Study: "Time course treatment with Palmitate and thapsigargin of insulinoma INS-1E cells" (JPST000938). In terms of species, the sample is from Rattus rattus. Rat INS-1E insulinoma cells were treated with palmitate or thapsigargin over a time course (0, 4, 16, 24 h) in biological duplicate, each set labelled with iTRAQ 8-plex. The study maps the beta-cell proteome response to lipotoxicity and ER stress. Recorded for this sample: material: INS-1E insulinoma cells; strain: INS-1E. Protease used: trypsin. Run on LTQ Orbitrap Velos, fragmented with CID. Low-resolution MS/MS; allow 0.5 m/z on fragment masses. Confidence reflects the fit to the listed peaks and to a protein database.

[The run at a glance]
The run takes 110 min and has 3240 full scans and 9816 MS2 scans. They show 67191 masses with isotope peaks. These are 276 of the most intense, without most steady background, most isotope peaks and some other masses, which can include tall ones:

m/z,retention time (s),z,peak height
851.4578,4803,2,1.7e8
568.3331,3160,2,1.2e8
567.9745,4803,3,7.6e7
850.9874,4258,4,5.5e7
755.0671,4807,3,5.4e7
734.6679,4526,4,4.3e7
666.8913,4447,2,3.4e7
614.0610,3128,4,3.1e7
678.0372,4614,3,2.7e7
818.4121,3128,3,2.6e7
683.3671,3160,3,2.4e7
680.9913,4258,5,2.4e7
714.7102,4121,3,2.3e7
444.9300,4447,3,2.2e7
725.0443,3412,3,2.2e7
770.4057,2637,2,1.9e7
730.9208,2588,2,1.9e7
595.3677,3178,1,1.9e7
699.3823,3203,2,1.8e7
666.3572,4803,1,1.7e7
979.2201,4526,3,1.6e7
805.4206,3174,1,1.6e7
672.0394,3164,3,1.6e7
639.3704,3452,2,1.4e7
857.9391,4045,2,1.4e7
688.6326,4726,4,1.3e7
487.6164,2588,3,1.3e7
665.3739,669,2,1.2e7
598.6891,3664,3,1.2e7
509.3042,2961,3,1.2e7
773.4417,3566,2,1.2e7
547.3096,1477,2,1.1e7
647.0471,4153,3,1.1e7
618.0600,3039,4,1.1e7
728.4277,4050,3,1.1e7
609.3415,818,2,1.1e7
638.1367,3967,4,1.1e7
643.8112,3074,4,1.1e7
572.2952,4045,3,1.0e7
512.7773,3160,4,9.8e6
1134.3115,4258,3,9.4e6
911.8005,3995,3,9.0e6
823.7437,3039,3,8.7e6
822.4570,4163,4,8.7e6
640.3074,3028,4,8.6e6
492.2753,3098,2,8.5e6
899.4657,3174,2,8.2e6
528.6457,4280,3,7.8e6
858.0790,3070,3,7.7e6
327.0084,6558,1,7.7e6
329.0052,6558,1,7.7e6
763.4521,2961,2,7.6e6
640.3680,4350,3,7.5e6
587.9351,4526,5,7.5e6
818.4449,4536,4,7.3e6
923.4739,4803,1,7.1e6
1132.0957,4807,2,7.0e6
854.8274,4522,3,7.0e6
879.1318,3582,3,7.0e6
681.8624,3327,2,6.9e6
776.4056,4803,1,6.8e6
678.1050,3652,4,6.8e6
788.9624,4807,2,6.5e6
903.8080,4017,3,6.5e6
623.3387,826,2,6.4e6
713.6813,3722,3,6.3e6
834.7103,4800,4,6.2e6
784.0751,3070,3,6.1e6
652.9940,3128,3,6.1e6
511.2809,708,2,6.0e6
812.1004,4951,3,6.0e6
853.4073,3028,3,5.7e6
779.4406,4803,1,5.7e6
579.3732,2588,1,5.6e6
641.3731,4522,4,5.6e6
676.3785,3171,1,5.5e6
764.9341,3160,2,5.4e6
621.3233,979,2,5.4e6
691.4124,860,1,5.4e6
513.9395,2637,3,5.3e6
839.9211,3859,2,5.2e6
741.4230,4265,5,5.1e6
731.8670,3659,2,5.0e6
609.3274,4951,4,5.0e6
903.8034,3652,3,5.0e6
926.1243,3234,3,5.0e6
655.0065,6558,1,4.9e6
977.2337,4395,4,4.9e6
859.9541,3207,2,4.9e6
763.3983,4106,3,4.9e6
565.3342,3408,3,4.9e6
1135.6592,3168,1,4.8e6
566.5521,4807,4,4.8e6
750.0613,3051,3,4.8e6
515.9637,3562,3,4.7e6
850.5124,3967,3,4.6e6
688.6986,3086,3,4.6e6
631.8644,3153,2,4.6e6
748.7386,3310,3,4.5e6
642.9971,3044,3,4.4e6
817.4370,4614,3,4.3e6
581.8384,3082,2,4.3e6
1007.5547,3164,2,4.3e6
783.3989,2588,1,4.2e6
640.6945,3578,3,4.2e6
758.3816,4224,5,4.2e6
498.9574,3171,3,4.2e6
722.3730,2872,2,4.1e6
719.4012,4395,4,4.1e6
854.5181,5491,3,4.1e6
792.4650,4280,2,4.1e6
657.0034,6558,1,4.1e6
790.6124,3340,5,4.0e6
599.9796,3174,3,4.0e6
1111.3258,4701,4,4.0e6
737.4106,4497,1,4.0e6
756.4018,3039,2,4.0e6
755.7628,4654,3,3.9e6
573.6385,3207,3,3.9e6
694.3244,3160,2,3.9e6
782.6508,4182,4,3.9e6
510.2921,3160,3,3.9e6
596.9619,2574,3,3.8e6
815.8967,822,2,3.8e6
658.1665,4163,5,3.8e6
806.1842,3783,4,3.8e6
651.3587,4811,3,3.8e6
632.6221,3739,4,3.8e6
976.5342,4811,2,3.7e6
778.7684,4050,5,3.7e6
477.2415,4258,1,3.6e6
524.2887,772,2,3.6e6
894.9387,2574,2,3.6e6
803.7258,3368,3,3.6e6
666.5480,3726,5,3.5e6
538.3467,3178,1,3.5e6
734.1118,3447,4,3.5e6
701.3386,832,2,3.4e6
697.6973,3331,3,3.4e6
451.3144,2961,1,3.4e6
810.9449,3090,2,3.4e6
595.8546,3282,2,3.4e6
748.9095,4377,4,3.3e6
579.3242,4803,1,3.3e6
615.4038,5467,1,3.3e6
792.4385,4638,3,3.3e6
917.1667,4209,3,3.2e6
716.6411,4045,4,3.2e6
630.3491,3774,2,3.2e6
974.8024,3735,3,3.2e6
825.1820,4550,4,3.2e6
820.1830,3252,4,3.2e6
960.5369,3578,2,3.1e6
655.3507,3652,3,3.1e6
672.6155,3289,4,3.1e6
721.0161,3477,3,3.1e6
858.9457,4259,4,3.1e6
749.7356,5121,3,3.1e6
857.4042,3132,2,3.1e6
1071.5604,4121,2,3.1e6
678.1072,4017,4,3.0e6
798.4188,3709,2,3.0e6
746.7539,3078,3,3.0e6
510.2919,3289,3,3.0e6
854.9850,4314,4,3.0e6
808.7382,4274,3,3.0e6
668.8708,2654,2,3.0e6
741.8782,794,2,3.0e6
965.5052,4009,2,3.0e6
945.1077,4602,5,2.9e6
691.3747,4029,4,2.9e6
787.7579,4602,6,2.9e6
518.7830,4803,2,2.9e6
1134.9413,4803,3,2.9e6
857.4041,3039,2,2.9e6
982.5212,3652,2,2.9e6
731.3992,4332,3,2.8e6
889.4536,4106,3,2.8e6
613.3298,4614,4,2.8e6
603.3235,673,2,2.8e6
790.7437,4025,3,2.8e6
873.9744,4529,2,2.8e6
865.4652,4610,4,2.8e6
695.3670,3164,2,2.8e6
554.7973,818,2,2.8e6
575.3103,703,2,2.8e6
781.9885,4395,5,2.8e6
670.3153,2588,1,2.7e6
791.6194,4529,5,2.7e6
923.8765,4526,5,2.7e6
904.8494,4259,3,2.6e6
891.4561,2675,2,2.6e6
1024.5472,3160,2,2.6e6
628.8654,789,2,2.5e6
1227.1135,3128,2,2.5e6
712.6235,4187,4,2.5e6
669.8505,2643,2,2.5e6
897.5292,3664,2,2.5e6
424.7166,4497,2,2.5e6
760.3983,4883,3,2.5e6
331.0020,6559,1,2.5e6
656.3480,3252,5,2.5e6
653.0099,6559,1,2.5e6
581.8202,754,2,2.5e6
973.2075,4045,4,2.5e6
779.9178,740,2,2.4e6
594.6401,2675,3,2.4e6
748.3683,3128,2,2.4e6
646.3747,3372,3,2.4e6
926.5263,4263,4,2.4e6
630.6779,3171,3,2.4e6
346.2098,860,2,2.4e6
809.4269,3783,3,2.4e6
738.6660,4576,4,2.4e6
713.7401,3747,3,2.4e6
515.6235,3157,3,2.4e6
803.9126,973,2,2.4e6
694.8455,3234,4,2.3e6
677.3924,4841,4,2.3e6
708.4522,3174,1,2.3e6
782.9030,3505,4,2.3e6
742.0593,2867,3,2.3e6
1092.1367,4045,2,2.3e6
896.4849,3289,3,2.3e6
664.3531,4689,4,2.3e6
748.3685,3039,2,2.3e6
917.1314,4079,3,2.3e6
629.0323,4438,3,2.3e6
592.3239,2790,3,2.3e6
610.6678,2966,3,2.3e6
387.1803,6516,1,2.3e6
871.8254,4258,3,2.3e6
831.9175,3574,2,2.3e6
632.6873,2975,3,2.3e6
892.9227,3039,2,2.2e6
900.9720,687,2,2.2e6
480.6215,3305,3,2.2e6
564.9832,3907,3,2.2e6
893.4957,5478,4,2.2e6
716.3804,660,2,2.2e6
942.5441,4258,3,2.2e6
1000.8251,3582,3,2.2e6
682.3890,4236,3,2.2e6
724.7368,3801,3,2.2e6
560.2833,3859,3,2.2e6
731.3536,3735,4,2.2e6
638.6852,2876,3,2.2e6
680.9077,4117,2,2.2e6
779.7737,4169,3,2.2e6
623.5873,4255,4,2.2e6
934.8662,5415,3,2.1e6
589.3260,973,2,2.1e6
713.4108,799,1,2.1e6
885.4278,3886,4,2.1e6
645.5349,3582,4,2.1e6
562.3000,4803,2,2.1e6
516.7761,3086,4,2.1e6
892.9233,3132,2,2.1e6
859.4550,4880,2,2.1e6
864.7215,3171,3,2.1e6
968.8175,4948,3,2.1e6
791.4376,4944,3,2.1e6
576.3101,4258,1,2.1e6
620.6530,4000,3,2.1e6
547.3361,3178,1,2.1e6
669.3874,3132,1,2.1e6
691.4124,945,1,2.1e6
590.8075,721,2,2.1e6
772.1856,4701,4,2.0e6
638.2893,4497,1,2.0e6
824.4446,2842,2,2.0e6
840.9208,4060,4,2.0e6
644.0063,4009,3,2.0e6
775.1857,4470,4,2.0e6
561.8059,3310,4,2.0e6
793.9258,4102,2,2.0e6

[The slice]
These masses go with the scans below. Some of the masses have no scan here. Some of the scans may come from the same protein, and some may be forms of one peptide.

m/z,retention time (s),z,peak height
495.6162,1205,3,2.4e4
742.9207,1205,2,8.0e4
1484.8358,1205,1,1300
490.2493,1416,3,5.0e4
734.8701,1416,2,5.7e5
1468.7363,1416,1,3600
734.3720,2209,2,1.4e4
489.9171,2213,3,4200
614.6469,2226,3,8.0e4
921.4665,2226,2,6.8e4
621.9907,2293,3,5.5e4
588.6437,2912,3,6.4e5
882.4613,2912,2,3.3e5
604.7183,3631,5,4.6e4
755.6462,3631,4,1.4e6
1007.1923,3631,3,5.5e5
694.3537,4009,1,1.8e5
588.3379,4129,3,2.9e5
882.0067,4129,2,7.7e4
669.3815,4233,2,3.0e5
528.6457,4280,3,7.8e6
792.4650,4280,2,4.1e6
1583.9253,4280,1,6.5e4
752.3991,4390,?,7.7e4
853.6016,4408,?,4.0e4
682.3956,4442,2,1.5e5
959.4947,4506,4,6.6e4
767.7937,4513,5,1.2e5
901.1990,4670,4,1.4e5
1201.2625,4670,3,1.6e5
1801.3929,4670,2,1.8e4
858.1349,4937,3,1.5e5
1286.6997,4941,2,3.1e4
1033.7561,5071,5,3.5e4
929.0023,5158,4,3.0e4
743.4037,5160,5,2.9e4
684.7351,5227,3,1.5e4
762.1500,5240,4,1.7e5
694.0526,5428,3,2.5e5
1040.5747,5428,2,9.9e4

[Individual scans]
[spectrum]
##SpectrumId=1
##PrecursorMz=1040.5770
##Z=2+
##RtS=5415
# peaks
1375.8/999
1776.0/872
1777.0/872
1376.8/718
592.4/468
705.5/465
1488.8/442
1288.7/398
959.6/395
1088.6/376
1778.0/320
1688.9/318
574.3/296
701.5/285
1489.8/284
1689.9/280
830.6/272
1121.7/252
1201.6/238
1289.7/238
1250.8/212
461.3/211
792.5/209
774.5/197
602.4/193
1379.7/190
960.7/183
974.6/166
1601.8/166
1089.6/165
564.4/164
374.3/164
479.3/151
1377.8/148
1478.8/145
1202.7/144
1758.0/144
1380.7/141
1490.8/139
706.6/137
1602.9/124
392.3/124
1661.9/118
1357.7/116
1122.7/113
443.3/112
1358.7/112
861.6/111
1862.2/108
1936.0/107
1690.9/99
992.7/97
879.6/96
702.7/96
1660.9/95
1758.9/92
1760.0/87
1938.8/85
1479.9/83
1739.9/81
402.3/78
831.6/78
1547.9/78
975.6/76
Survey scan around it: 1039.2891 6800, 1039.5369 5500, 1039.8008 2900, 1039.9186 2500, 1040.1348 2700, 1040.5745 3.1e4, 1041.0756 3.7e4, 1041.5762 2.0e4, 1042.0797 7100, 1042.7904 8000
Peptide: [+304.2054]-SSLISSLEEEVSILNR (confidence 99%)
Annotation:
m/z 402.3: y3
m/z 602.4: y5
m/z 701.5: y6
m/z 830.6: y7
m/z 959.6: y8
m/z 1088.6: y9
m/z 1201.6: y10
m/z 1288.7: y11
m/z 1375.8: y12
m/z 1488.8: y13
m/z 1601.8: y14
m/z 1688.9: y15
m/z 392.3: b1
m/z 479.3: b2
m/z 592.4: b3
m/z 705.5: b4
m/z 792.5: b5
m/z 879.6: b6
m/z 992.7: b7
m/z 1121.7: b8
m/z 1250.8: b9
m/z 1379.7: b10
m/z 1478.8: b11
m/z 1357.7: y12-H2O
m/z 461.3: b2-H2O
m/z 574.3: b3-H2O
m/z 774.5: b5-H2O
m/z 861.6: b6-H2O
m/z 974.6: b7-H2O
m/z 1547.9: b12-H2O
m/z 1660.9: b13-H2O
m/z 564.4: a3
m/z 702.7: y6 M+1
m/z 706.6: b4 M+1
m/z 831.6: y7 M+1
m/z 960.7: y8 M+1
m/z 975.6: b7-H2O M+1
m/z 1089.6: y9 M+1
m/z 1122.7: b8 M+1
m/z 1202.7: y10 M+1
m/z 1289.7: y11 M+1
m/z 1376.8: y12 M+1
m/z 1380.7: b10 M+1
m/z 1479.9: b11 M+1
m/z 1489.8: y13 M+1
m/z 1602.9: y14 M+1
m/z 1689.9: y15 M+1

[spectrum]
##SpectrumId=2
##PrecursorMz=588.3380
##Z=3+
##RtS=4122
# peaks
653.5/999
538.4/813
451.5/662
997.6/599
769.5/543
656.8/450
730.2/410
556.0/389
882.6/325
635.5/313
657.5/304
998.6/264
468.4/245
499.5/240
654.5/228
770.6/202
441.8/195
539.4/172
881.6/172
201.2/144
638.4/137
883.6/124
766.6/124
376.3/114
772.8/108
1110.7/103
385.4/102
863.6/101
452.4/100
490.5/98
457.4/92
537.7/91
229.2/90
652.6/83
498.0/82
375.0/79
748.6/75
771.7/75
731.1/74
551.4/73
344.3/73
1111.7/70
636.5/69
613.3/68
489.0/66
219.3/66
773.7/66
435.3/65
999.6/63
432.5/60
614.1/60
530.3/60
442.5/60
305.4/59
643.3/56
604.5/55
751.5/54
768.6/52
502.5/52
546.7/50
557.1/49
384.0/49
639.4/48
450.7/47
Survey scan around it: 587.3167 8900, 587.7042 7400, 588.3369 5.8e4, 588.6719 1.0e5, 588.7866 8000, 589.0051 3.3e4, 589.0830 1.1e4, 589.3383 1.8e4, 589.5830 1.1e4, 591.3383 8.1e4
Peptide: [+304.2054]-YTSILDLDSK[+304.2054] (confidence 99%)
Annotation:
m/z 451.5: y1
m/z 538.4: y2
m/z 653.5: y3
m/z 766.6: y4
m/z 384.0: y4++
m/z 881.6: y5
m/z 498.0: y6++
m/z 468.4: b1
m/z 769.5: b4
m/z 385.4: b4++
m/z 882.6: b5
m/z 997.6: b6
m/z 499.5: b6++
m/z 1110.7: b7
m/z 556.0: b7++
m/z 613.3: b8++
m/z 656.8: b9++
m/z 635.5: y3-H2O
m/z 748.6: y4-H2O
m/z 863.6: y5-H2O
m/z 551.4: b2-H2O
m/z 638.4: b3-H2O
m/z 751.5: b4-H2O
m/z 490.5: b6-H2O++
m/z 604.5: b8-H2O++
m/z 452.4: y1 M+1
m/z 539.4: y2 M+1
m/z 639.4: b3-H2O M+1
m/z 654.5: y3 M+1
m/z 770.6: b4 M+1
m/z 883.6: b5 M+1
m/z 998.6: b6 M+1
m/z 1111.7: b7 M+1

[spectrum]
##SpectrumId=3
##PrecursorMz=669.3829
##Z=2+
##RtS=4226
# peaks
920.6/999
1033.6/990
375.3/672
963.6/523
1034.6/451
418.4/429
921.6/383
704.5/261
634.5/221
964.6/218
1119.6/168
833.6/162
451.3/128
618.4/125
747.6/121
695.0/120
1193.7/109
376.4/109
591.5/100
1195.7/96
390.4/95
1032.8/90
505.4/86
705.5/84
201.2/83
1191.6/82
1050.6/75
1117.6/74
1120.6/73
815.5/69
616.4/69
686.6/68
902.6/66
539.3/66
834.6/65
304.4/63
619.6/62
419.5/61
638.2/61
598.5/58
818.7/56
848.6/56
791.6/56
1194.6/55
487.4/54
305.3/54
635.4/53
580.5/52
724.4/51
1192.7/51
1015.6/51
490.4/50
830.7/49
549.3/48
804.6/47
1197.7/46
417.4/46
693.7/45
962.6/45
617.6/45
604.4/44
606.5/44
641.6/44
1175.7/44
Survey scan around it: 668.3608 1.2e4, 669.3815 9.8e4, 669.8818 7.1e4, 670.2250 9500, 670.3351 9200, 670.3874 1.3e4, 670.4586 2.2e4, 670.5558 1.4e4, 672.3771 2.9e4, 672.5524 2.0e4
Peptide: [+304.2054]-LSELTDSLR (confidence 99%)
Annotation:
m/z 375.3: y3
m/z 490.4: y4
m/z 591.5: y5
m/z 704.5: y6
m/z 833.6: y7
m/z 417.4: y7++
m/z 920.6: y8
m/z 418.4: b1
m/z 505.4: b2
m/z 634.5: b3
m/z 747.6: b4
m/z 848.6: b5
m/z 963.6: b6
m/z 1050.6: b7
m/z 815.5: y7-H2O
m/z 902.6: y8-H2O
m/z 487.4: b2-H2O
m/z 616.4: b3-H2O
m/z 830.7: b5-H2O
m/z 1032.8: b7-H2O
m/z 390.4: a1
m/z 606.5: a3
m/z 376.4: y3 M+1
m/z 419.5: b1 M+1
m/z 635.4: b3 M+1
m/z 705.5: y6 M+1
m/z 834.6: y7 M+1
m/z 921.6: y8 M+1
m/z 964.6: b6 M+1

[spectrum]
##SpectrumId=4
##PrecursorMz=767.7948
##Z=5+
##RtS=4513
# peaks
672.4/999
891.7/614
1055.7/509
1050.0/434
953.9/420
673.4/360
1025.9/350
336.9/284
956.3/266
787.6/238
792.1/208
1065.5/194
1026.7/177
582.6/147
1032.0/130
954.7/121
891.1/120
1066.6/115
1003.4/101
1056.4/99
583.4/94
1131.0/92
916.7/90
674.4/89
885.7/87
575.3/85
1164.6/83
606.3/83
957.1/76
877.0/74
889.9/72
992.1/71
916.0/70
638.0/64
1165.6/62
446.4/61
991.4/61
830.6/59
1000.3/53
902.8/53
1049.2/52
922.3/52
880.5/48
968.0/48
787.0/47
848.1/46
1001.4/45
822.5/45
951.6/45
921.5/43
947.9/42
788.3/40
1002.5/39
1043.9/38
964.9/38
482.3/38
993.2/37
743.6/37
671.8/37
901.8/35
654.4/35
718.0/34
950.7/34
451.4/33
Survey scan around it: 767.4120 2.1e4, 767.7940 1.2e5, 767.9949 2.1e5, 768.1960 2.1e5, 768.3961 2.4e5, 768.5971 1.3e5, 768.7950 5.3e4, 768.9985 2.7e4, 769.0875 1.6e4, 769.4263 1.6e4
Peptide: [+42.0106]-SLHILTDENVPNEK[+304.2054]SSESRDFLFSAPELTGR (confidence 99%)
Annotation:
m/z 446.4: y4
m/z 575.3: y5
m/z 672.4: y6
m/z 336.9: y6++
m/z 830.6: y8
m/z 606.3: b5
m/z 822.5: b7
m/z 951.6: b8
m/z 1065.5: b9
m/z 1164.6: b10
m/z 953.9: b22+++
m/z 654.4: y6-H2O
m/z 1003.4: b15-H2O++
m/z 1055.7: b25+++ or b16++
m/z 673.4: y6 M+1
m/z 1066.6: b9 M+1
m/z 1165.6: b10 M+1

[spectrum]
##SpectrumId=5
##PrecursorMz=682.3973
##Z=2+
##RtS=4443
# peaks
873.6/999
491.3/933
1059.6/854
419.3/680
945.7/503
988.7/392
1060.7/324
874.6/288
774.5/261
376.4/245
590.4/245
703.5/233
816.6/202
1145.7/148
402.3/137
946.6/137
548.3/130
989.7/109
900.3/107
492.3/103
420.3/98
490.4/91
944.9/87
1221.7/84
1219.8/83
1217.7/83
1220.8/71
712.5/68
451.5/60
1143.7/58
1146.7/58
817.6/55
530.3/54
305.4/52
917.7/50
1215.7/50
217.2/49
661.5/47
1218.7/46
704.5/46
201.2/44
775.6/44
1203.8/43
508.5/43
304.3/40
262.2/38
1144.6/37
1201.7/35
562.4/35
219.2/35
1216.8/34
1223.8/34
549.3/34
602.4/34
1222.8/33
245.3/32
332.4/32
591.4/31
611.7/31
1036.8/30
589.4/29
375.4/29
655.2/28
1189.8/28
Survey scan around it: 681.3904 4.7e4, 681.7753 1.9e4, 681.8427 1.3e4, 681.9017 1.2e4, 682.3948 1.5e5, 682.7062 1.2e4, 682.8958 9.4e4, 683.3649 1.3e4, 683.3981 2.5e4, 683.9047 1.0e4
Peptide: [+304.2054]-ADVLLEPFR (confidence 99%)
Annotation:
m/z 419.3: y3
m/z 548.3: y4
m/z 661.5: y5
m/z 774.5: y6
m/z 873.6: y7
m/z 988.7: y8
m/z 376.4: b1
m/z 491.3: b2
m/z 590.4: b3
m/z 703.5: b4
m/z 816.6: b5
m/z 945.7: b6
m/z 1189.8: b8
m/z 304.3: y2-H2O
m/z 402.3: y3-NH3
m/z 530.3: y4-H2O
m/z 562.4: a3
m/z 917.7: a6
m/z 420.3: y3 M+1
m/z 492.3: b2 M+1
m/z 549.3: y4 M+1
m/z 591.4: b3 M+1
m/z 704.5: b4 M+1
m/z 775.6: y6 M+1
m/z 817.6: b5 M+1
m/z 874.6: y7 M+1
m/z 946.6: b6 M+1
m/z 989.7: y8 M+1

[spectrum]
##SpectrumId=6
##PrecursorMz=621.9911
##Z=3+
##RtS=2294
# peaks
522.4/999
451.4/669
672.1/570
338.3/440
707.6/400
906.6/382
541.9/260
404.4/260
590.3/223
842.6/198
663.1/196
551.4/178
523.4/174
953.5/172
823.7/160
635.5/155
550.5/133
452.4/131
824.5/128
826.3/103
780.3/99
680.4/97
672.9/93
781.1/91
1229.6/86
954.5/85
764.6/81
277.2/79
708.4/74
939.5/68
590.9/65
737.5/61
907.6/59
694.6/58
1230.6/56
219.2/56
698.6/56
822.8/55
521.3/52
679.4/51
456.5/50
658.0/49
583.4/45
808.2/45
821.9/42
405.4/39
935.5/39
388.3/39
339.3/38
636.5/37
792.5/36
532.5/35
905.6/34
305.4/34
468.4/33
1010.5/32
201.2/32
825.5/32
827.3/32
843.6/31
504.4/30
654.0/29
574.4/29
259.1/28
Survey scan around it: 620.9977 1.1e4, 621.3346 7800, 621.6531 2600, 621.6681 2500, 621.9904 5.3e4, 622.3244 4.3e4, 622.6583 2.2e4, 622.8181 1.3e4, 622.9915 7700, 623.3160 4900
Peptide: [+304.2054]-VM[+15.9949]EGSEM[+15.9949]ELAK[+304.2054] (confidence 99%)
Annotation:
m/z 451.4: y1
m/z 522.4: y2
m/z 635.5: y3
m/z 764.6: y4
m/z 456.5: y5++
m/z 404.4: b1
m/z 551.4: b2
m/z 680.4: b3
m/z 737.5: b4
m/z 953.5: b6
m/z 1229.6: b8
m/z 672.1: b9++
m/z 707.6: b10++
m/z 504.4: y2-H2O
m/z 935.5: b6-H2O
m/z 468.4: b6-H2O++
m/z 541.9: b7-H2O++
m/z 663.1: b9-H2O++
m/z 698.6: b10-H2O++
m/z 405.4: b1 M+1
m/z 452.4: y1 M+1
m/z 636.5: y3 M+1
m/z 954.5: b6 M+1
m/z 1230.6: b8 M+1

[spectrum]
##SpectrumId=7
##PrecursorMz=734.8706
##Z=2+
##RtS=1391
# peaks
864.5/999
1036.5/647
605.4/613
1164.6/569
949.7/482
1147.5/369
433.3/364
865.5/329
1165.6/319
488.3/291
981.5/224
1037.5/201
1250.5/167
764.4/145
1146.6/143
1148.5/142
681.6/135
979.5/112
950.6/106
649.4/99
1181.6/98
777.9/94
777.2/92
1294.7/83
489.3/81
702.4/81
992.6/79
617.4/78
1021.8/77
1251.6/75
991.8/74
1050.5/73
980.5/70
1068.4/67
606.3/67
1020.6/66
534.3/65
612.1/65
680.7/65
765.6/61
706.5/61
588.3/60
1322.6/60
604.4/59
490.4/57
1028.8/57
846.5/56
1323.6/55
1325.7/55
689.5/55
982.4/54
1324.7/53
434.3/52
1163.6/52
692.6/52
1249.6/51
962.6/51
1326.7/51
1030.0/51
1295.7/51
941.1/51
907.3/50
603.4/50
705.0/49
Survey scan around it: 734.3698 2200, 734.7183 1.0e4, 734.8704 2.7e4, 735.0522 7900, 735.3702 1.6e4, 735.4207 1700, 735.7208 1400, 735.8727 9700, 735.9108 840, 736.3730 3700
Peptide: [+304.2054]-QGDSC[+57.0215]ESIIR (confidence 99%)
Annotation:
m/z 488.3: y4
m/z 617.4: y5
m/z 864.5: y7
m/z 979.5: y8
m/z 1036.5: y9
m/z 433.3: b1
m/z 605.4: b3
m/z 981.5: b6
m/z 1068.4: b7
m/z 1181.6: b8
m/z 1294.7: b9
m/z 846.5: y7-H2O
m/z 962.6: y8-NH3
m/z 588.3: b3-NH3
m/z 1050.5: b7-H2O
m/z 1163.6: b8-H2O
m/z 1164.6: b8-NH3
m/z 434.3: b1 M+1
m/z 489.3: y4 M+1
m/z 606.3: b3 M+1
m/z 865.5: y7 M+1
m/z 980.5: y8 M+1
m/z 982.4: b6 M+1
m/z 1037.5: y9 M+1
m/z 1165.6: b8-NH3 M+1
m/z 1295.7: b9 M+1

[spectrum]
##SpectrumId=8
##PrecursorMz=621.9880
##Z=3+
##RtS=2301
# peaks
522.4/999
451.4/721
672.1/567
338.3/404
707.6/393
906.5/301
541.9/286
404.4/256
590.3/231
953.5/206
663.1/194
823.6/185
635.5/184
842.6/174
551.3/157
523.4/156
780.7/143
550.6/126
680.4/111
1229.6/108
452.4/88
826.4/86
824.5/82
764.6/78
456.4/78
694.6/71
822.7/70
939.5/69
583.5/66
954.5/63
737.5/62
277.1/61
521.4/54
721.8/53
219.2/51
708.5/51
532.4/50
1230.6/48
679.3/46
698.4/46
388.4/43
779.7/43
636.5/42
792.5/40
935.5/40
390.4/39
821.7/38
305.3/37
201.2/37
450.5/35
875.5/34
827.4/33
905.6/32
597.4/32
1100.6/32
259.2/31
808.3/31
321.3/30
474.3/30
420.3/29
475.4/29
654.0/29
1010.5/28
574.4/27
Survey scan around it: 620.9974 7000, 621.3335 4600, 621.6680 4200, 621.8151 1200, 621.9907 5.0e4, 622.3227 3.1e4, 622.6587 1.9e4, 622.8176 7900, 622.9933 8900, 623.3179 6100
The same precursor as scan 6 and at about the same time. Recurring here: that scan's b8, b9++, b10++, y1, y2, y3, y4 and y5++.
Peptide: [+304.2054]-VM[+15.9949]EGSEM[+15.9949]ELAK[+304.2054] (confidence 90%)
Annotation:
m/z 451.4: y1
m/z 522.4: y2
m/z 635.5: y3
m/z 764.6: y4
m/z 456.4: y5++
m/z 404.4: b1
m/z 680.4: b3
m/z 737.5: b4
m/z 953.5: b6
m/z 1100.6: b7
m/z 550.6: b7++
m/z 1229.6: b8
m/z 672.1: b9++
m/z 707.6: b10++
m/z 935.5: b6-H2O
m/z 541.9: b7-H2O++
m/z 663.1: b9-H2O++
m/z 698.4: b10-H2O++
m/z 452.4: y1 M+1
m/z 636.5: y3 M+1
m/z 954.5: b6 M+1
m/z 1230.6: b8 M+1

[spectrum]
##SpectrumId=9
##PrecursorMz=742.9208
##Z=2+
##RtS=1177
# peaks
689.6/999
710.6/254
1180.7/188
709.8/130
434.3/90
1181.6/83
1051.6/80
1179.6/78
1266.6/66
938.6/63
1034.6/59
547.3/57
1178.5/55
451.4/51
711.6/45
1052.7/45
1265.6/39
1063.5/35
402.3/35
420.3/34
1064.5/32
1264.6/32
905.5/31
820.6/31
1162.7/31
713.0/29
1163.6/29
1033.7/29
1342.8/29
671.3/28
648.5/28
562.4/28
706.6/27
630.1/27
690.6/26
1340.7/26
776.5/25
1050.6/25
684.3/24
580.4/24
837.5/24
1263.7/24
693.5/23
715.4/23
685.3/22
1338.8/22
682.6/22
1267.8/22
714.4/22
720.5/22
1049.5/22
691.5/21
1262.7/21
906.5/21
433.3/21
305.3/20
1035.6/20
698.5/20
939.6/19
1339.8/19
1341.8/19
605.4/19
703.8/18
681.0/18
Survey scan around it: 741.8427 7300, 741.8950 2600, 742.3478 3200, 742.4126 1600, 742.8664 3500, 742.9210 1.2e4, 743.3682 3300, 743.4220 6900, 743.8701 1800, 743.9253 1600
Peptide: [+304.2054]-ELTQEEK[+304.2054] (confidence 99%)
Annotation:
m/z 451.4: y1
m/z 580.4: y2
m/z 837.5: y4
m/z 938.6: y5
m/z 1051.6: y6
m/z 434.3: b1
m/z 547.3: b2
m/z 648.5: b3
m/z 776.5: b4
m/z 905.5: b5
m/z 433.3: y1-H2O
m/z 562.4: y2-H2O
m/z 1033.7: y6-H2O
m/z 906.5: b5 M+1
m/z 939.6: y5 M+1
m/z 1052.7: y6 M+1

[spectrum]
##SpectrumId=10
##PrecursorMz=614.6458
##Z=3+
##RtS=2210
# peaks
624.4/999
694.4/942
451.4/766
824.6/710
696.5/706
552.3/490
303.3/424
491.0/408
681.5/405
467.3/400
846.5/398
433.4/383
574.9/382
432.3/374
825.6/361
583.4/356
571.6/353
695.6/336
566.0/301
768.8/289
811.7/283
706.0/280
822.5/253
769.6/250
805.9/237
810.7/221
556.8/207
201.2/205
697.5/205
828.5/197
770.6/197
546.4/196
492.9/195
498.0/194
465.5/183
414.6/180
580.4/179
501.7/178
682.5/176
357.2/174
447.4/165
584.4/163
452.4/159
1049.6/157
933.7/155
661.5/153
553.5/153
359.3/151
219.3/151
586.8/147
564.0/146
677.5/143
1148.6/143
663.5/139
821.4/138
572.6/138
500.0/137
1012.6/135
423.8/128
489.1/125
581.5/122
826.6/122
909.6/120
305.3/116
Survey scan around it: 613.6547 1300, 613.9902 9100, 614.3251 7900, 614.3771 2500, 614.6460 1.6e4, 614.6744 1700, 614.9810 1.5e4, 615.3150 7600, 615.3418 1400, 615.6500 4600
Peptide: [+304.2054]-QLDGQSSQVYEAGR (confidence 99%)
Annotation:
m/z 303.3: y3
m/z 432.3: y4
m/z 694.4: y6
m/z 822.5: y7
m/z 909.6: y8
m/z 433.4: b1
m/z 546.4: b2
m/z 661.5: b3
m/z 846.5: b5
m/z 933.7: b6
m/z 1148.6: b8
m/z 574.9: b8++
m/z 624.4: b9++
m/z 805.9: b12++
m/z 828.5: b5-H2O
m/z 566.0: b8-H2O++
m/z 695.6: y6 M+1

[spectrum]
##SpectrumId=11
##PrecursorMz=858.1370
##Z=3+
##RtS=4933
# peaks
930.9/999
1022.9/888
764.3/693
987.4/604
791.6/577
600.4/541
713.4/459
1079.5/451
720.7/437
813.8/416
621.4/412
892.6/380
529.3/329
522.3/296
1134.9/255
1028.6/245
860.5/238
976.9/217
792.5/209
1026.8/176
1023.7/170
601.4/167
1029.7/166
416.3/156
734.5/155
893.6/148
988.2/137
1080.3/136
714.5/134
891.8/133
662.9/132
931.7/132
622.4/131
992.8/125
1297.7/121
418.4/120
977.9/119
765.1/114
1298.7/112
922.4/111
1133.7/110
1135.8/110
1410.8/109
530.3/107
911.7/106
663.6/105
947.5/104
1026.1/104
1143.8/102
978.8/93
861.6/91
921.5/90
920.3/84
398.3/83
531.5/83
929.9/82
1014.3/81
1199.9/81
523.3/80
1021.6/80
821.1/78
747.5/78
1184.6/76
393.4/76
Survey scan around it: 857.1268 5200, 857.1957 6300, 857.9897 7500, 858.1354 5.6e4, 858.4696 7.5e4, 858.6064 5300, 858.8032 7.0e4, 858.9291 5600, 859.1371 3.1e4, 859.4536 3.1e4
Peptide: [+42.0106]-ASSQLALFSVSDK[+304.2054]TGLVEFAR (confidence 99%)
Annotation:
m/z 393.4: y3
m/z 522.3: y4
m/z 621.4: y5
m/z 734.5: y6
m/z 791.6: y7
m/z 892.6: y8
m/z 720.7: y10++
m/z 764.3: y11++
m/z 813.8: y12++
m/z 930.9: y14++
m/z 987.4: y15++
m/z 1022.9: y16++
m/z 1079.5: y17++
m/z 416.3: b4
m/z 529.3: b5
m/z 600.4: b6
m/z 713.4: b7
m/z 860.5: b8
m/z 947.5: b9
m/z 1133.7: b11
m/z 891.8: b14++
m/z 920.3: b15++
m/z 976.9: b16++
m/z 1026.1: b17++
m/z 1199.9: b20++
m/z 398.3: b4-H2O
m/z 1028.6: b10-H2O
m/z 523.3: y4 M+1
m/z 530.3: b5 M+1
m/z 601.4: b6 M+1
m/z 622.4: y5 M+1
m/z 714.5: b7 M+1
m/z 792.5: y7 M+1
m/z 861.6: b8 M+1
m/z 893.6: y8 M+1
m/z 1029.7: b10-H2O M+1

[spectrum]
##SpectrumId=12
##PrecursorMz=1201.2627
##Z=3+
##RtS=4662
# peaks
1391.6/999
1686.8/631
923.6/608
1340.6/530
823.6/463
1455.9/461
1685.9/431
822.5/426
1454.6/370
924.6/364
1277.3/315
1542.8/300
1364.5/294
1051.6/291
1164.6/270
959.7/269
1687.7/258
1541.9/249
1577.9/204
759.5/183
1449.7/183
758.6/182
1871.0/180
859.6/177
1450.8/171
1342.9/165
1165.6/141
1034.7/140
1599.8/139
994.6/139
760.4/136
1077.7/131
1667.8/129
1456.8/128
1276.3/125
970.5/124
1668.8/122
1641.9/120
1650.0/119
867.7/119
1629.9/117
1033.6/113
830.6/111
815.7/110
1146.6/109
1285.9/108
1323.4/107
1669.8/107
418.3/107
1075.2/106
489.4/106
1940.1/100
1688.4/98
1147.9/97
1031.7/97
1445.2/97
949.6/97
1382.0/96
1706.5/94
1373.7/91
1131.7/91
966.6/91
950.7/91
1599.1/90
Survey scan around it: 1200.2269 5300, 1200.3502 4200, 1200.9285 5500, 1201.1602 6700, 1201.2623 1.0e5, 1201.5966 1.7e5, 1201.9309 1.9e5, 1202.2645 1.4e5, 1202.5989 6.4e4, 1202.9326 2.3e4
Peptide: [+304.2054]-IASSSSENNFLSGSPSSPVGDILQTPQFQM[+15.9949]R (confidence 90%)
Annotation:
m/z 822.5: y6
m/z 923.6: y7
m/z 1051.6: y8
m/z 1164.6: y9
m/z 1449.7: y12
m/z 823.6: y14++
m/z 418.3: b1
m/z 489.4: b2
m/z 966.6: b7
m/z 1454.6: b11
m/z 1541.9: b12
m/z 1685.9: b14
m/z 1276.3: b23++
m/z 1340.6: b24++
m/z 1033.6: y8-H2O
m/z 1146.6: y9-H2O
m/z 1667.8: b14-H2O
m/z 1382.0: b25-H2O++
m/z 924.6: y7 M+1
m/z 1165.6: y9 M+1
m/z 1450.8: y12 M+1

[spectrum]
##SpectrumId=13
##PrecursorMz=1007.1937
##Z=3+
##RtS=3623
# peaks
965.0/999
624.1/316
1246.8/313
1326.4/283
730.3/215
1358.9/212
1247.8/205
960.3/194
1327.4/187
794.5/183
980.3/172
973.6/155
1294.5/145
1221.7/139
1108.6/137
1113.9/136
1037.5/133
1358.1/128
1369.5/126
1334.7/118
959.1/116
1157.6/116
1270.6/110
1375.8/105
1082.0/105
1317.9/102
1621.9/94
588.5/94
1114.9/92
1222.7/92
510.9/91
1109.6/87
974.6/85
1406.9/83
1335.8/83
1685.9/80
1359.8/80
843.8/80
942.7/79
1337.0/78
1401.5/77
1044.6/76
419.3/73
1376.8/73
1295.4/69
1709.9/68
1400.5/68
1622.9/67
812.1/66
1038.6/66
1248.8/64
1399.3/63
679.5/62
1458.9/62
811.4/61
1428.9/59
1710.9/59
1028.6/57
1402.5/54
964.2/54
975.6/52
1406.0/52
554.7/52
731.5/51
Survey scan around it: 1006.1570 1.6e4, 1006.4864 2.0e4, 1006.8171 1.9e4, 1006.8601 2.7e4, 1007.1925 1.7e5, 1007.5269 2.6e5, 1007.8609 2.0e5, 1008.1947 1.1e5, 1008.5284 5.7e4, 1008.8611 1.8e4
Peptide: [+304.2054]-NM[+15.9949]IDAGDALIYM[+15.9949]EPEK[+304.2054]QVVSR (confidence 99%)
Annotation:
m/z 588.5: y5
m/z 510.9: y6++
m/z 1246.8: y8
m/z 624.1: y8++
m/z 1375.8: y9
m/z 1685.9: y11
m/z 843.8: y11++
m/z 1113.9: y17++
m/z 419.3: b1
m/z 679.5: b3
m/z 794.5: b4
m/z 1037.5: b7
m/z 1108.6: b8
m/z 1221.7: b9
m/z 1334.7: b10
m/z 1038.6: b7 M+1
m/z 1109.6: b8 M+1
m/z 1222.7: b9 M+1
m/z 1247.8: y8 M+1
m/z 1335.8: b10 M+1
m/z 1376.8: y9 M+1

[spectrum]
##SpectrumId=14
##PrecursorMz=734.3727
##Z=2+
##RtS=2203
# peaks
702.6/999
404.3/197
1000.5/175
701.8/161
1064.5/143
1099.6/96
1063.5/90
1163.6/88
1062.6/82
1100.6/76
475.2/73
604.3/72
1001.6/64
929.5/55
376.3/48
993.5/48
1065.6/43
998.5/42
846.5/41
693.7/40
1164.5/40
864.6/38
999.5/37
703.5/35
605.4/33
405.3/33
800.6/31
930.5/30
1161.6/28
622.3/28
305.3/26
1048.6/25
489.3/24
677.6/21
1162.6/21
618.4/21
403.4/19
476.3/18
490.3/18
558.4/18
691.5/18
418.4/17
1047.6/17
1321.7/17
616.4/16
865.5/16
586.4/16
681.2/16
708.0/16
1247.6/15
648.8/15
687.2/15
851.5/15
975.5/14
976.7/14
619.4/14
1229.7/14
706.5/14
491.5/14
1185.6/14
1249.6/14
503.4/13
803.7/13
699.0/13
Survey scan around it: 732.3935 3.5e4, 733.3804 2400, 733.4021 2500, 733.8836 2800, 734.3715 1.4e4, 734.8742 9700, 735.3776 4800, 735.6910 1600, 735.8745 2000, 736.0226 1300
Peptide: [+304.2054]-VAM[+15.9949]LEENGER (confidence 99%)
Annotation:
m/z 475.2: y4
m/z 1064.5: y9
m/z 404.3: b1
m/z 622.3: b3
m/z 864.6: b5
m/z 376.3: a1
m/z 405.3: b1 M+1
m/z 476.3: y4 M+1
m/z 865.5: b5 M+1
m/z 1065.6: y9 M+1

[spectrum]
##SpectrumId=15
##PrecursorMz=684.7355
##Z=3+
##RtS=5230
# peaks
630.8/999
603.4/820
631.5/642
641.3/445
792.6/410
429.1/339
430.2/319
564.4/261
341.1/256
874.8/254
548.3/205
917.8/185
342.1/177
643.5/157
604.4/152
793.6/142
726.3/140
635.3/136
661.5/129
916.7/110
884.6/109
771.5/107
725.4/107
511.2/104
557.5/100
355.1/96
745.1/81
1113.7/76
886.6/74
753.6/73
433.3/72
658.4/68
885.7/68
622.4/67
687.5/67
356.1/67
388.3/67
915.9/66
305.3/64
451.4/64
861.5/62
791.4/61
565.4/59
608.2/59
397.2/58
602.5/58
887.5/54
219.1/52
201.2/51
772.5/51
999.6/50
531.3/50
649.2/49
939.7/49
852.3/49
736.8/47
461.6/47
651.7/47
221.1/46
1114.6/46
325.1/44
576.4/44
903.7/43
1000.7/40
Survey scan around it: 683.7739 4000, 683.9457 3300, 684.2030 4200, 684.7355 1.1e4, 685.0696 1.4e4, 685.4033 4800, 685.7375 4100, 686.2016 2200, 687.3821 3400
Peptide: [+304.2054]-YPGAVLSGNLPDLK[+304.2054] (confidence 45%) or other (confidence 55%)
Annotation:
m/z 451.4: y1
m/z 564.4: y2
m/z 630.8: y9++
m/z 622.4: b3
m/z 687.5: b11++
m/z 433.3: y1-H2O
m/z 661.5: y3-H2O
m/z 792.6: b5 or b13-H2O++

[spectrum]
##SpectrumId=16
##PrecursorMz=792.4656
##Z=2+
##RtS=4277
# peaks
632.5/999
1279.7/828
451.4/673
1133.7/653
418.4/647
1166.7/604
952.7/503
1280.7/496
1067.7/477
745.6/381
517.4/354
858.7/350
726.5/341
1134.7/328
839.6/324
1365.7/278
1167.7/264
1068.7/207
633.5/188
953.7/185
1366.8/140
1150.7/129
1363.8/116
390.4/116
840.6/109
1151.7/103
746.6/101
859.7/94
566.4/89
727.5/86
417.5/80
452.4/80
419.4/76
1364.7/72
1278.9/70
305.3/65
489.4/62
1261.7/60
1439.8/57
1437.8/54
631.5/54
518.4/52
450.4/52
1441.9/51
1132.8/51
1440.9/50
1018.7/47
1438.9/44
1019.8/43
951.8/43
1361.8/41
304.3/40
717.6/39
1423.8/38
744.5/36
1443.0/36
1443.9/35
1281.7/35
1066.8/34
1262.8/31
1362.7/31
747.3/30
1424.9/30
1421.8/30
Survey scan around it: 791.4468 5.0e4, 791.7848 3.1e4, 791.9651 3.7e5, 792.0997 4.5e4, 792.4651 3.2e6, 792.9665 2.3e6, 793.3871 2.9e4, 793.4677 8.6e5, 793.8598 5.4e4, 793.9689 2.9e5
Peptide: [+304.2054]-LVDIIC[+57.0215]DK[+304.2054] (confidence 99%)
Annotation:
m/z 451.4: y1
m/z 566.4: y2
m/z 726.5: y3
m/z 839.6: y4
m/z 952.7: y5
m/z 1067.7: y6
m/z 1166.7: y7
m/z 418.4: b1
m/z 517.4: b2
m/z 632.5: b3
m/z 745.6: b4
m/z 858.7: b5
m/z 1018.7: b6
m/z 1133.7: b7
m/z 390.4: a1
m/z 489.4: a2
m/z 717.6: a4
m/z 419.4: b1 M+1
m/z 452.4: y1 M+1
m/z 518.4: b2 M+1
m/z 633.5: b3 M+1
m/z 727.5: y3 M+1
m/z 746.6: b4 M+1
m/z 840.6: y4 M+1
m/z 859.7: b5 M+1
m/z 953.7: y5 M+1
m/z 1068.7: y6 M+1
m/z 1134.7: b7 M+1
m/z 1167.7: y7 M+1

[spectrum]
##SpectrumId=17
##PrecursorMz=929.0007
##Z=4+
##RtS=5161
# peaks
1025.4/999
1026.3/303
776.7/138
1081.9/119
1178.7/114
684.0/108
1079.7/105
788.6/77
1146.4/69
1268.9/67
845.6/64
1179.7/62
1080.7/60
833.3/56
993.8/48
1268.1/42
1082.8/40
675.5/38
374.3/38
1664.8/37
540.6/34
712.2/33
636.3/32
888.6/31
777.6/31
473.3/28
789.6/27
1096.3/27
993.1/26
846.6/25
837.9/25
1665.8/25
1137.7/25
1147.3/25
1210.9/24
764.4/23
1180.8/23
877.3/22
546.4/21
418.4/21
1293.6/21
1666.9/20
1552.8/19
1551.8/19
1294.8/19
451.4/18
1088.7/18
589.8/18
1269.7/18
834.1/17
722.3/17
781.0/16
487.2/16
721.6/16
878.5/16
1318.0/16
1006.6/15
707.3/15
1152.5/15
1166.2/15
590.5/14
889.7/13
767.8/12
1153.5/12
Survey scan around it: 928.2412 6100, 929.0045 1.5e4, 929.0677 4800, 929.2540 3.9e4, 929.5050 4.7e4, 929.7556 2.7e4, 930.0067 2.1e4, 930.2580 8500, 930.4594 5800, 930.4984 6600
Peptide: [+304.2054]-LQELGAYVDEELPDYIM[+15.9949]VM[+15.9949]VANK[+304.2054]K[+304.2054] (confidence 99%)
Annotation:
m/z 1025.4: y12++
m/z 684.0: y12+++
m/z 1081.9: y13++
m/z 1146.4: y14++
m/z 1210.9: y15++
m/z 1268.1: y16++
m/z 418.4: b1
m/z 546.4: b2
m/z 675.5: b3
m/z 788.6: b4
m/z 845.6: b5
m/z 1079.7: b7
m/z 1178.7: b8
m/z 1293.6: b9
m/z 1551.8: b11
m/z 776.7: b11++
m/z 1664.8: b12
m/z 888.6: a6
m/z 789.6: b4 M+1
m/z 846.6: b5 M+1
m/z 1080.7: b7 M+1
m/z 1179.7: b8 M+1
m/z 1294.8: b9 M+1
m/z 1552.8: b11 M+1
m/z 1665.8: b12 M+1

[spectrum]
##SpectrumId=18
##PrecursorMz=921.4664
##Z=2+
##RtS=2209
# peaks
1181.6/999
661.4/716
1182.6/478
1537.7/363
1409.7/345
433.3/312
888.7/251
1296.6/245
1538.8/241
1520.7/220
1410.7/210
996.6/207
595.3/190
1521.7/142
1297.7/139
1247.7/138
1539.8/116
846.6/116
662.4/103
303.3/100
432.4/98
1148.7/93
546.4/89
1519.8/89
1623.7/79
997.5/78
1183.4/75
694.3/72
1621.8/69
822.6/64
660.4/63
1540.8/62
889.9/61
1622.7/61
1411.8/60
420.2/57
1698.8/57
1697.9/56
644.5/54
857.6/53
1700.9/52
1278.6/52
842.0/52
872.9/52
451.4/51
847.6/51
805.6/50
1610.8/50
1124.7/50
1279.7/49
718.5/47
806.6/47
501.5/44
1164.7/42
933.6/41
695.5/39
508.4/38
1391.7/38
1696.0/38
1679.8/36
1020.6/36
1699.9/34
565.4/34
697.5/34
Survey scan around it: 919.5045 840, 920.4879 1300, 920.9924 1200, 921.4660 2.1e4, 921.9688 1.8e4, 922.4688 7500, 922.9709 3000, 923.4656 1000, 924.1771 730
The same neutral mass as scan 10, in a different charge state and at about the same time. Recurring here: scan 10's b3, b5, b6, b8, y3, y4, y6 and y7.
Peptide: [+304.2054]-QLDGQSSQVYEAGR (confidence 99%)
Annotation:
m/z 303.3: y3
m/z 432.4: y4
m/z 595.3: y5
m/z 694.3: y6
m/z 822.6: y7
m/z 996.6: y9
m/z 1124.7: y10
m/z 1181.6: y11
m/z 1296.6: y12
m/z 1409.7: y13
m/z 433.3: b1
m/z 546.4: b2
m/z 661.4: b3
m/z 718.5: b4
m/z 846.6: b5
m/z 933.6: b6
m/z 1020.6: b7
m/z 1148.7: b8
m/z 1247.7: b9
m/z 1610.8: b12
m/z 1278.6: y12-H2O
m/z 1391.7: y13-H2O
m/z 644.5: b3-NH3
m/z 662.4: b3 M+1
m/z 695.5: y6 M+1
m/z 847.6: b5 M+1
m/z 997.5: y9 M+1
m/z 1182.6: y11 M+1
m/z 1297.7: y12 M+1
m/z 1410.7: y13 M+1

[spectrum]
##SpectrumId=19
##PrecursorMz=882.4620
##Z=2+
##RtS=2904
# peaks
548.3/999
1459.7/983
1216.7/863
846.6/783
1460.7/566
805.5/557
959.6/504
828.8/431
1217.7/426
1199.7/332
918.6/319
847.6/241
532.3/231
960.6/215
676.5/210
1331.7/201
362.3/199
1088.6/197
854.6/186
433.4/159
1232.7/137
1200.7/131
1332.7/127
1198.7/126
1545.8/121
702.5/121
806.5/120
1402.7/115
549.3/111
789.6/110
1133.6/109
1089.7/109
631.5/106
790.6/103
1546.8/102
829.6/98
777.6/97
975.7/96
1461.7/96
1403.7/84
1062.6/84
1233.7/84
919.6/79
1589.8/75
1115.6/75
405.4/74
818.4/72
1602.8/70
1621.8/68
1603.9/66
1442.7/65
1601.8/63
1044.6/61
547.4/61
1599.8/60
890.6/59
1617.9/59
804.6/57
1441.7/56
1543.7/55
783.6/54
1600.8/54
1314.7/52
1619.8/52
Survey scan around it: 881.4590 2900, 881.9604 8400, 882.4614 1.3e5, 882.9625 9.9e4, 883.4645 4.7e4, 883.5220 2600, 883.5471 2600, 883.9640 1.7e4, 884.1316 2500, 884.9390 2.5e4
Peptide: [+304.2054]-GADQEIGSAVSAAQR (confidence 99%)
Annotation:
m/z 532.3: y5
m/z 631.5: y6
m/z 702.5: y7
m/z 789.6: y8
m/z 846.6: y9
m/z 959.6: y10
m/z 1088.6: y11
m/z 1216.7: y12
m/z 1331.7: y13
m/z 1402.7: y14
m/z 362.3: b1
m/z 433.4: b2
m/z 548.3: b3
m/z 676.5: b4
m/z 805.5: b5
m/z 918.6: b6
m/z 975.7: b7
m/z 1062.6: b8
m/z 1133.6: b9
m/z 1232.7: b10
m/z 1589.8: b14
m/z 1198.7: y12-H2O
m/z 1199.7: y12-NH3
m/z 1314.7: y13-NH3
m/z 1044.6: b8-H2O
m/z 1115.6: b9-H2O
m/z 405.4: a2
m/z 890.6: a6
m/z 549.3: b3 M+1
m/z 806.5: b5 M+1
m/z 847.6: y9 M+1
m/z 919.6: b6 M+1
m/z 960.6: y10 M+1
m/z 1089.7: y11 M+1
m/z 1200.7: y12-NH3 M+1
m/z 1217.7: y12 M+1
m/z 1233.7: b10 M+1
m/z 1332.7: y13 M+1
m/z 1403.7: y14 M+1

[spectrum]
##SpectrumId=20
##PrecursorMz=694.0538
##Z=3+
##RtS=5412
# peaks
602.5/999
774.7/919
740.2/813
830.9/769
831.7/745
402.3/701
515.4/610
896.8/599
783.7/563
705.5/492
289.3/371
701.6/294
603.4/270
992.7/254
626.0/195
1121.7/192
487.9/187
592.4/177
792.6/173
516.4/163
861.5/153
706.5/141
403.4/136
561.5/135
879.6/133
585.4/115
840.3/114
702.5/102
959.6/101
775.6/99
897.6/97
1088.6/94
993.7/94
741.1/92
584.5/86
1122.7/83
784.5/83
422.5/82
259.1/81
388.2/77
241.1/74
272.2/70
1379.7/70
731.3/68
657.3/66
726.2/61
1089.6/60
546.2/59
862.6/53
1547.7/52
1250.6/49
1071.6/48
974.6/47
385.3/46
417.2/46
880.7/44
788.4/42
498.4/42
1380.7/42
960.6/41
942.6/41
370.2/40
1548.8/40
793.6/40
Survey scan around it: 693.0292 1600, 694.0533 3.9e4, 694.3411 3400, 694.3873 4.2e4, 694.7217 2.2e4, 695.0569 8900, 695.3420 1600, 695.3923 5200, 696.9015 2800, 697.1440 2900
The same neutral mass as scan 1, at another charge and at about the same time. Shared peaks include scan 1's b7, b8, b10, y3, y5, y6, y8 and y9.
Peptide: [+304.2054]-SSLISSLEEEVSILNR (confidence 99%)
Annotation:
m/z 289.3: y2
m/z 402.3: y3
m/z 515.4: y4
m/z 602.5: y5
m/z 701.6: y6
m/z 959.6: y8
m/z 1088.6: y9
m/z 592.4: b3
m/z 705.5: b4
m/z 792.6: b5
m/z 879.6: b6
m/z 992.7: b7
m/z 1121.7: b8
m/z 561.5: b8++
m/z 626.0: b9++
m/z 1379.7: b10
m/z 740.2: b11++
m/z 783.7: b12++
m/z 840.3: b13++
m/z 896.8: b14++
m/z 272.2: y2-NH3
m/z 385.3: y3-NH3
m/z 498.4: y4-NH3
m/z 584.5: y5-H2O
m/z 585.4: y5-NH3
m/z 942.6: y8-NH3
m/z 1071.6: y9-NH3
m/z 861.5: b6-H2O
m/z 974.6: b7-H2O
m/z 774.7: b12-H2O++
m/z 830.9: b13-H2O++
m/z 403.4: y3 M+1
m/z 516.4: y4 M+1
m/z 603.4: y5 M+1
m/z 702.5: y6 M+1
m/z 706.5: b4 M+1
m/z 793.6: b5 M+1
m/z 862.6: b6-H2O M+1
m/z 880.7: b6 M+1
m/z 960.6: y8 M+1
m/z 993.7: b7 M+1
m/z 1089.6: y9 M+1
m/z 1122.7: b8 M+1
m/z 1380.7: b10 M+1

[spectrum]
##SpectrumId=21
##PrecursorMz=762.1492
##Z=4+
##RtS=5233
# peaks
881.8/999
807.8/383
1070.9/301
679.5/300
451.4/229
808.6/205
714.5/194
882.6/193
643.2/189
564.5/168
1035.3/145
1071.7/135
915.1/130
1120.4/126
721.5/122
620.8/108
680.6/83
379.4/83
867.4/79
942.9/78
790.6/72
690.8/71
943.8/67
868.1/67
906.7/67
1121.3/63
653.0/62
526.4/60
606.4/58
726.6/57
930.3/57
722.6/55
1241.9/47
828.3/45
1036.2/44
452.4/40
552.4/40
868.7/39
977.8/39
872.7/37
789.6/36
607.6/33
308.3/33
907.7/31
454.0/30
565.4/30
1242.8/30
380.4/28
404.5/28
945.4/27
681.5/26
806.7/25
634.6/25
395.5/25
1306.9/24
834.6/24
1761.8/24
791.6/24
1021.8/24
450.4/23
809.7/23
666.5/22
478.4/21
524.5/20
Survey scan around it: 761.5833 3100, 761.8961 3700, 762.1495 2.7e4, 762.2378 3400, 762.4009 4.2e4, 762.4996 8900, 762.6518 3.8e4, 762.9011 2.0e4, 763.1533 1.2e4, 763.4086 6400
Peptide: none found

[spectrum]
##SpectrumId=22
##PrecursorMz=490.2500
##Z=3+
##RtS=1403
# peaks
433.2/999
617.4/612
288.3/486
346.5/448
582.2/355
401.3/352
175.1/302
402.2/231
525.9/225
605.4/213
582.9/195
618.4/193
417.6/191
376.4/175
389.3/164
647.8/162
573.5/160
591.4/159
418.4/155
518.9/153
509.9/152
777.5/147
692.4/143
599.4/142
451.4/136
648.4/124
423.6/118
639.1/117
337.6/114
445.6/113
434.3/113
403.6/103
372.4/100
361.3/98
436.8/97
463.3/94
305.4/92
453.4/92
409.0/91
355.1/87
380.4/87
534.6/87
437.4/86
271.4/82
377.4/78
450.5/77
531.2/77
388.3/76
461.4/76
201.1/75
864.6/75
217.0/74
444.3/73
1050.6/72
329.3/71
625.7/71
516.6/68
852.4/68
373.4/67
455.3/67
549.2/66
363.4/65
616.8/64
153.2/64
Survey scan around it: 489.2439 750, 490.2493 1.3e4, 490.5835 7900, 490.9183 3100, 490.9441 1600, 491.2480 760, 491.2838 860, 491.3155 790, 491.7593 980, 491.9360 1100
Same neutral mass as scan 7, in a different charge state and at about the same time. Recurring here: scan 7's b3, y5 and y7.
Peptide: [+304.2054]-QGDSC[+57.0215]ESIIR (confidence 99%)
Annotation:
m/z 175.1: y1
m/z 288.3: y2
m/z 401.3: y3
m/z 201.1: y3++
m/z 617.4: y5
m/z 777.5: y6
m/z 389.3: y6++
m/z 864.6: y7
m/z 518.9: y9++
m/z 605.4: b3
m/z 692.4: b4
m/z 852.4: b5
m/z 591.4: b8++
m/z 647.8: b9++
m/z 599.4: y5-H2O
m/z 380.4: y6-H2O++
m/z 509.9: y9-H2O++
m/z 525.9: b7-H2O++
m/z 639.1: b9-H2O++
m/z 433.2: y7++ or b1
m/z 618.4: y5 M+1

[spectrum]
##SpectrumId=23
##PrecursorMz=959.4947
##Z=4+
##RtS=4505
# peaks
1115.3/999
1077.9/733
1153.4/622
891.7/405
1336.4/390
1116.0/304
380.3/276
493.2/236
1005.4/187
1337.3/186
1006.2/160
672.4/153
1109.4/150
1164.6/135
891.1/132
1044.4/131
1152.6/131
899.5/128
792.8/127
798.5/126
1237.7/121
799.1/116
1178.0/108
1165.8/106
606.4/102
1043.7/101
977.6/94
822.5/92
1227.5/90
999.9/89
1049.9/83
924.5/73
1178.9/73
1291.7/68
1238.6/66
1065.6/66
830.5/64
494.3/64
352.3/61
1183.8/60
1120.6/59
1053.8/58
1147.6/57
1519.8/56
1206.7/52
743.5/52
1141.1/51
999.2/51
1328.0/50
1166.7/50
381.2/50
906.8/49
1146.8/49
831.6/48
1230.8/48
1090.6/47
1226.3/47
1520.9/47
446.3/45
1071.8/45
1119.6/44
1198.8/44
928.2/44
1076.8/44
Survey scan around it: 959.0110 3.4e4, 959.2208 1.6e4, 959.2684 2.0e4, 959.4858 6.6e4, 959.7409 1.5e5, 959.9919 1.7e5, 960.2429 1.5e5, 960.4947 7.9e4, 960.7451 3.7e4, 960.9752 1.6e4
The same neutral mass as scan 4, at another charge and at about the same time. The peaks in common include that scan's b5, b7, b9, b10, y4, y6 and y8.
Peptide: [+42.0106]-SLHILTDENVPNEK[+304.2054]SSESRDFLFSAPELTGR (confidence 99%)
Annotation:
m/z 446.3: y4
m/z 672.4: y6
m/z 743.5: y7
m/z 830.5: y8
m/z 977.6: y9
m/z 1090.6: y10
m/z 1237.7: y11
m/z 798.5: y14++
m/z 1230.8: y19++
m/z 1336.4: y21++
m/z 1005.4: y24+++
m/z 1043.7: y25+++
m/z 1115.3: y27+++
m/z 1152.6: y28+++
m/z 380.3: b3
m/z 493.2: b4
m/z 606.4: b5
m/z 822.5: b7
m/z 1065.6: b9
m/z 1164.6: b10
m/z 1120.6: b17++
m/z 1147.6: b10-NH3
m/z 352.3: a3
m/z 381.2: b3 M+1
m/z 494.3: b4 M+1
m/z 1165.8: b10 M+1
m/z 1238.6: y11 M+1

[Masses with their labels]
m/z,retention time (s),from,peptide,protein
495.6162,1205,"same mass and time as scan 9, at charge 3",[+304.2054]-ELTQEEK[+304.2054],Eif2b4
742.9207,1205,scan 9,[+304.2054]-ELTQEEK[+304.2054],Eif2b4
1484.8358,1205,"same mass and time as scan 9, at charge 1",[+304.2054]-ELTQEEK[+304.2054],Eif2b4
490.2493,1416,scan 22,[+304.2054]-QGDSC[+57.0215]ESIIR,Lars1
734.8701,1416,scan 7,[+304.2054]-QGDSC[+57.0215]ESIIR,Lars1
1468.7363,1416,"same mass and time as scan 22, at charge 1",[+304.2054]-QGDSC[+57.0215]ESIIR,Lars1
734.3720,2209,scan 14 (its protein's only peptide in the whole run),[+304.2054]-VAM[+15.9949]LEENGER,Nudcd3 (rests on one peptide)
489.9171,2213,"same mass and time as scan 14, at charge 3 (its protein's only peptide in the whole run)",[+304.2054]-VAM[+15.9949]LEENGER,Nudcd3 (rests on one peptide)
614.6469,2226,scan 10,[+304.2054]-QLDGQSSQVYEAGR,Zc3h14
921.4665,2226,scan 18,[+304.2054]-QLDGQSSQVYEAGR,Zc3h14
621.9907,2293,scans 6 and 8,[+304.2054]-VM[+15.9949]EGSEM[+15.9949]ELAK[+304.2054],Numa1
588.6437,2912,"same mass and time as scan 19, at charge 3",[+304.2054]-GADQEIGSAVSAAQR,Eif2b4
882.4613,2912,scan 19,[+304.2054]-GADQEIGSAVSAAQR,Eif2b4
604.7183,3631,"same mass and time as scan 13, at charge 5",[+304.2054]-NM[+15.9949]IDAGDALIYM[+15.9949]EPEK[+304.2054]QVVSR,Lars1
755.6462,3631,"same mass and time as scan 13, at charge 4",[+304.2054]-NM[+15.9949]IDAGDALIYM[+15.9949]EPEK[+304.2054]QVVSR,Lars1
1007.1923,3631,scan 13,[+304.2054]-NM[+15.9949]IDAGDALIYM[+15.9949]EPEK[+304.2054]QVVSR,Lars1
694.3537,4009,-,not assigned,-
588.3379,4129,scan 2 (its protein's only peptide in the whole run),[+304.2054]-YTSILDLDSK[+304.2054],Smcr8 (rests on one peptide)
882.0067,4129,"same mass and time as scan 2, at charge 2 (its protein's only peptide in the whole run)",[+304.2054]-YTSILDLDSK[+304.2054],Smcr8 (rests on one peptide)
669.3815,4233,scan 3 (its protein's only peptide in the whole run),[+304.2054]-LSELTDSLR,Dop1a (rests on one peptide)
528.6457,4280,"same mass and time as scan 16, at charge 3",[+304.2054]-LVDIIC[+57.0215]DK[+304.2054],Rab3d (or a close relative)
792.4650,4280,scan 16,[+304.2054]-LVDIIC[+57.0215]DK[+304.2054],Rab3d (or a close relative)
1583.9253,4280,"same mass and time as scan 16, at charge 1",[+304.2054]-LVDIIC[+57.0215]DK[+304.2054],Rab3d (or a close relative)
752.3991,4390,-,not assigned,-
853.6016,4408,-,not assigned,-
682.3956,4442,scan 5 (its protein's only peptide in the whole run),[+304.2054]-ADVLLEPFR,Amacr (rests on one peptide)
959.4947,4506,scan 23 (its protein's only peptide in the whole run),[+42.0106]-SLHILTDENVPNEK[+304.2054]SSESRDFLFSAPELTGR,Tacc3 (rests on one peptide)
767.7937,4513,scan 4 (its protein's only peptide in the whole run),[+42.0106]-SLHILTDENVPNEK[+304.2054]SSESRDFLFSAPELTGR,Tacc3 (rests on one peptide)
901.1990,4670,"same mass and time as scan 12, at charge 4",[+304.2054]-IASSSSENNFLSGSPSSPVGDILQTPQFQM[+15.9949]R,Numa1
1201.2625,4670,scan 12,[+304.2054]-IASSSSENNFLSGSPSSPVGDILQTPQFQM[+15.9949]R,Numa1
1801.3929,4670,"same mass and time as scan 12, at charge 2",[+304.2054]-IASSSSENNFLSGSPSSPVGDILQTPQFQM[+15.9949]R,Numa1
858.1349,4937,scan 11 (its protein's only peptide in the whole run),[+42.0106]-ASSQLALFSVSDK[+304.2054]TGLVEFAR,Atic (rests on one peptide)
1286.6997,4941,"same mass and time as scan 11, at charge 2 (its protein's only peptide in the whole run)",[+42.0106]-ASSQLALFSVSDK[+304.2054]TGLVEFAR,Atic (rests on one peptide)
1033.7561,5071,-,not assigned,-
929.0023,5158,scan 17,[+304.2054]-LQELGAYVDEELPDYIM[+15.9949]VM[+15.9949]VANK[+304.2054]K[+304.2054],Zc3h14
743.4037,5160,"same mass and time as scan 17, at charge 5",[+304.2054]-LQELGAYVDEELPDYIM[+15.9949]VM[+15.9949]VANK[+304.2054]K[+304.2054],Zc3h14
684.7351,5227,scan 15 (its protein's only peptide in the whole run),[+304.2054]-YPGAVLSGNLPDLK[+304.2054] (only a guess),"Vps13d, if the peptide is right (rests on one peptide)"
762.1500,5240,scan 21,not assigned,-
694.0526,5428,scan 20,[+304.2054]-SSLISSLEEEVSILNR,Numa1
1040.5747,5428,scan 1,[+304.2054]-SSLISSLEEEVSILNR,Numa1

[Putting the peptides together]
- Scans 1, 6, 8, 12 and 20: 3 peptides of Nuclear mitotic apparatus protein 1 (Numa1, F1LW91, Rattus norvegicus). These scans cover residues 87-97, 185-215 and 1218-1233 of its 2106 residues.
- Scans 7, 13 and 22: 2 peptides of Leucine--tRNA ligase, cytoplasmic (Lars1, Q5PPJ6, Rattus norvegicus). These scans cover residues 499-519 and 1091-1100 of its 1178 residues.
- Scans 9 and 19: 2 peptides of Translation initiation factor eIF2B subunit delta (Eif2b4, Q63186, Rattus norvegicus). These scans cover residues 30-36 and 55-69 of its 524 residues.
- Scans 10, 17 and 18: 2 peptides of Zinc finger CCCH domain-containing protein 14 (Zc3h14, Q7TMD5, Rattus norvegicus). These scans cover residues 19-42 and 246-259 of its 736 residues.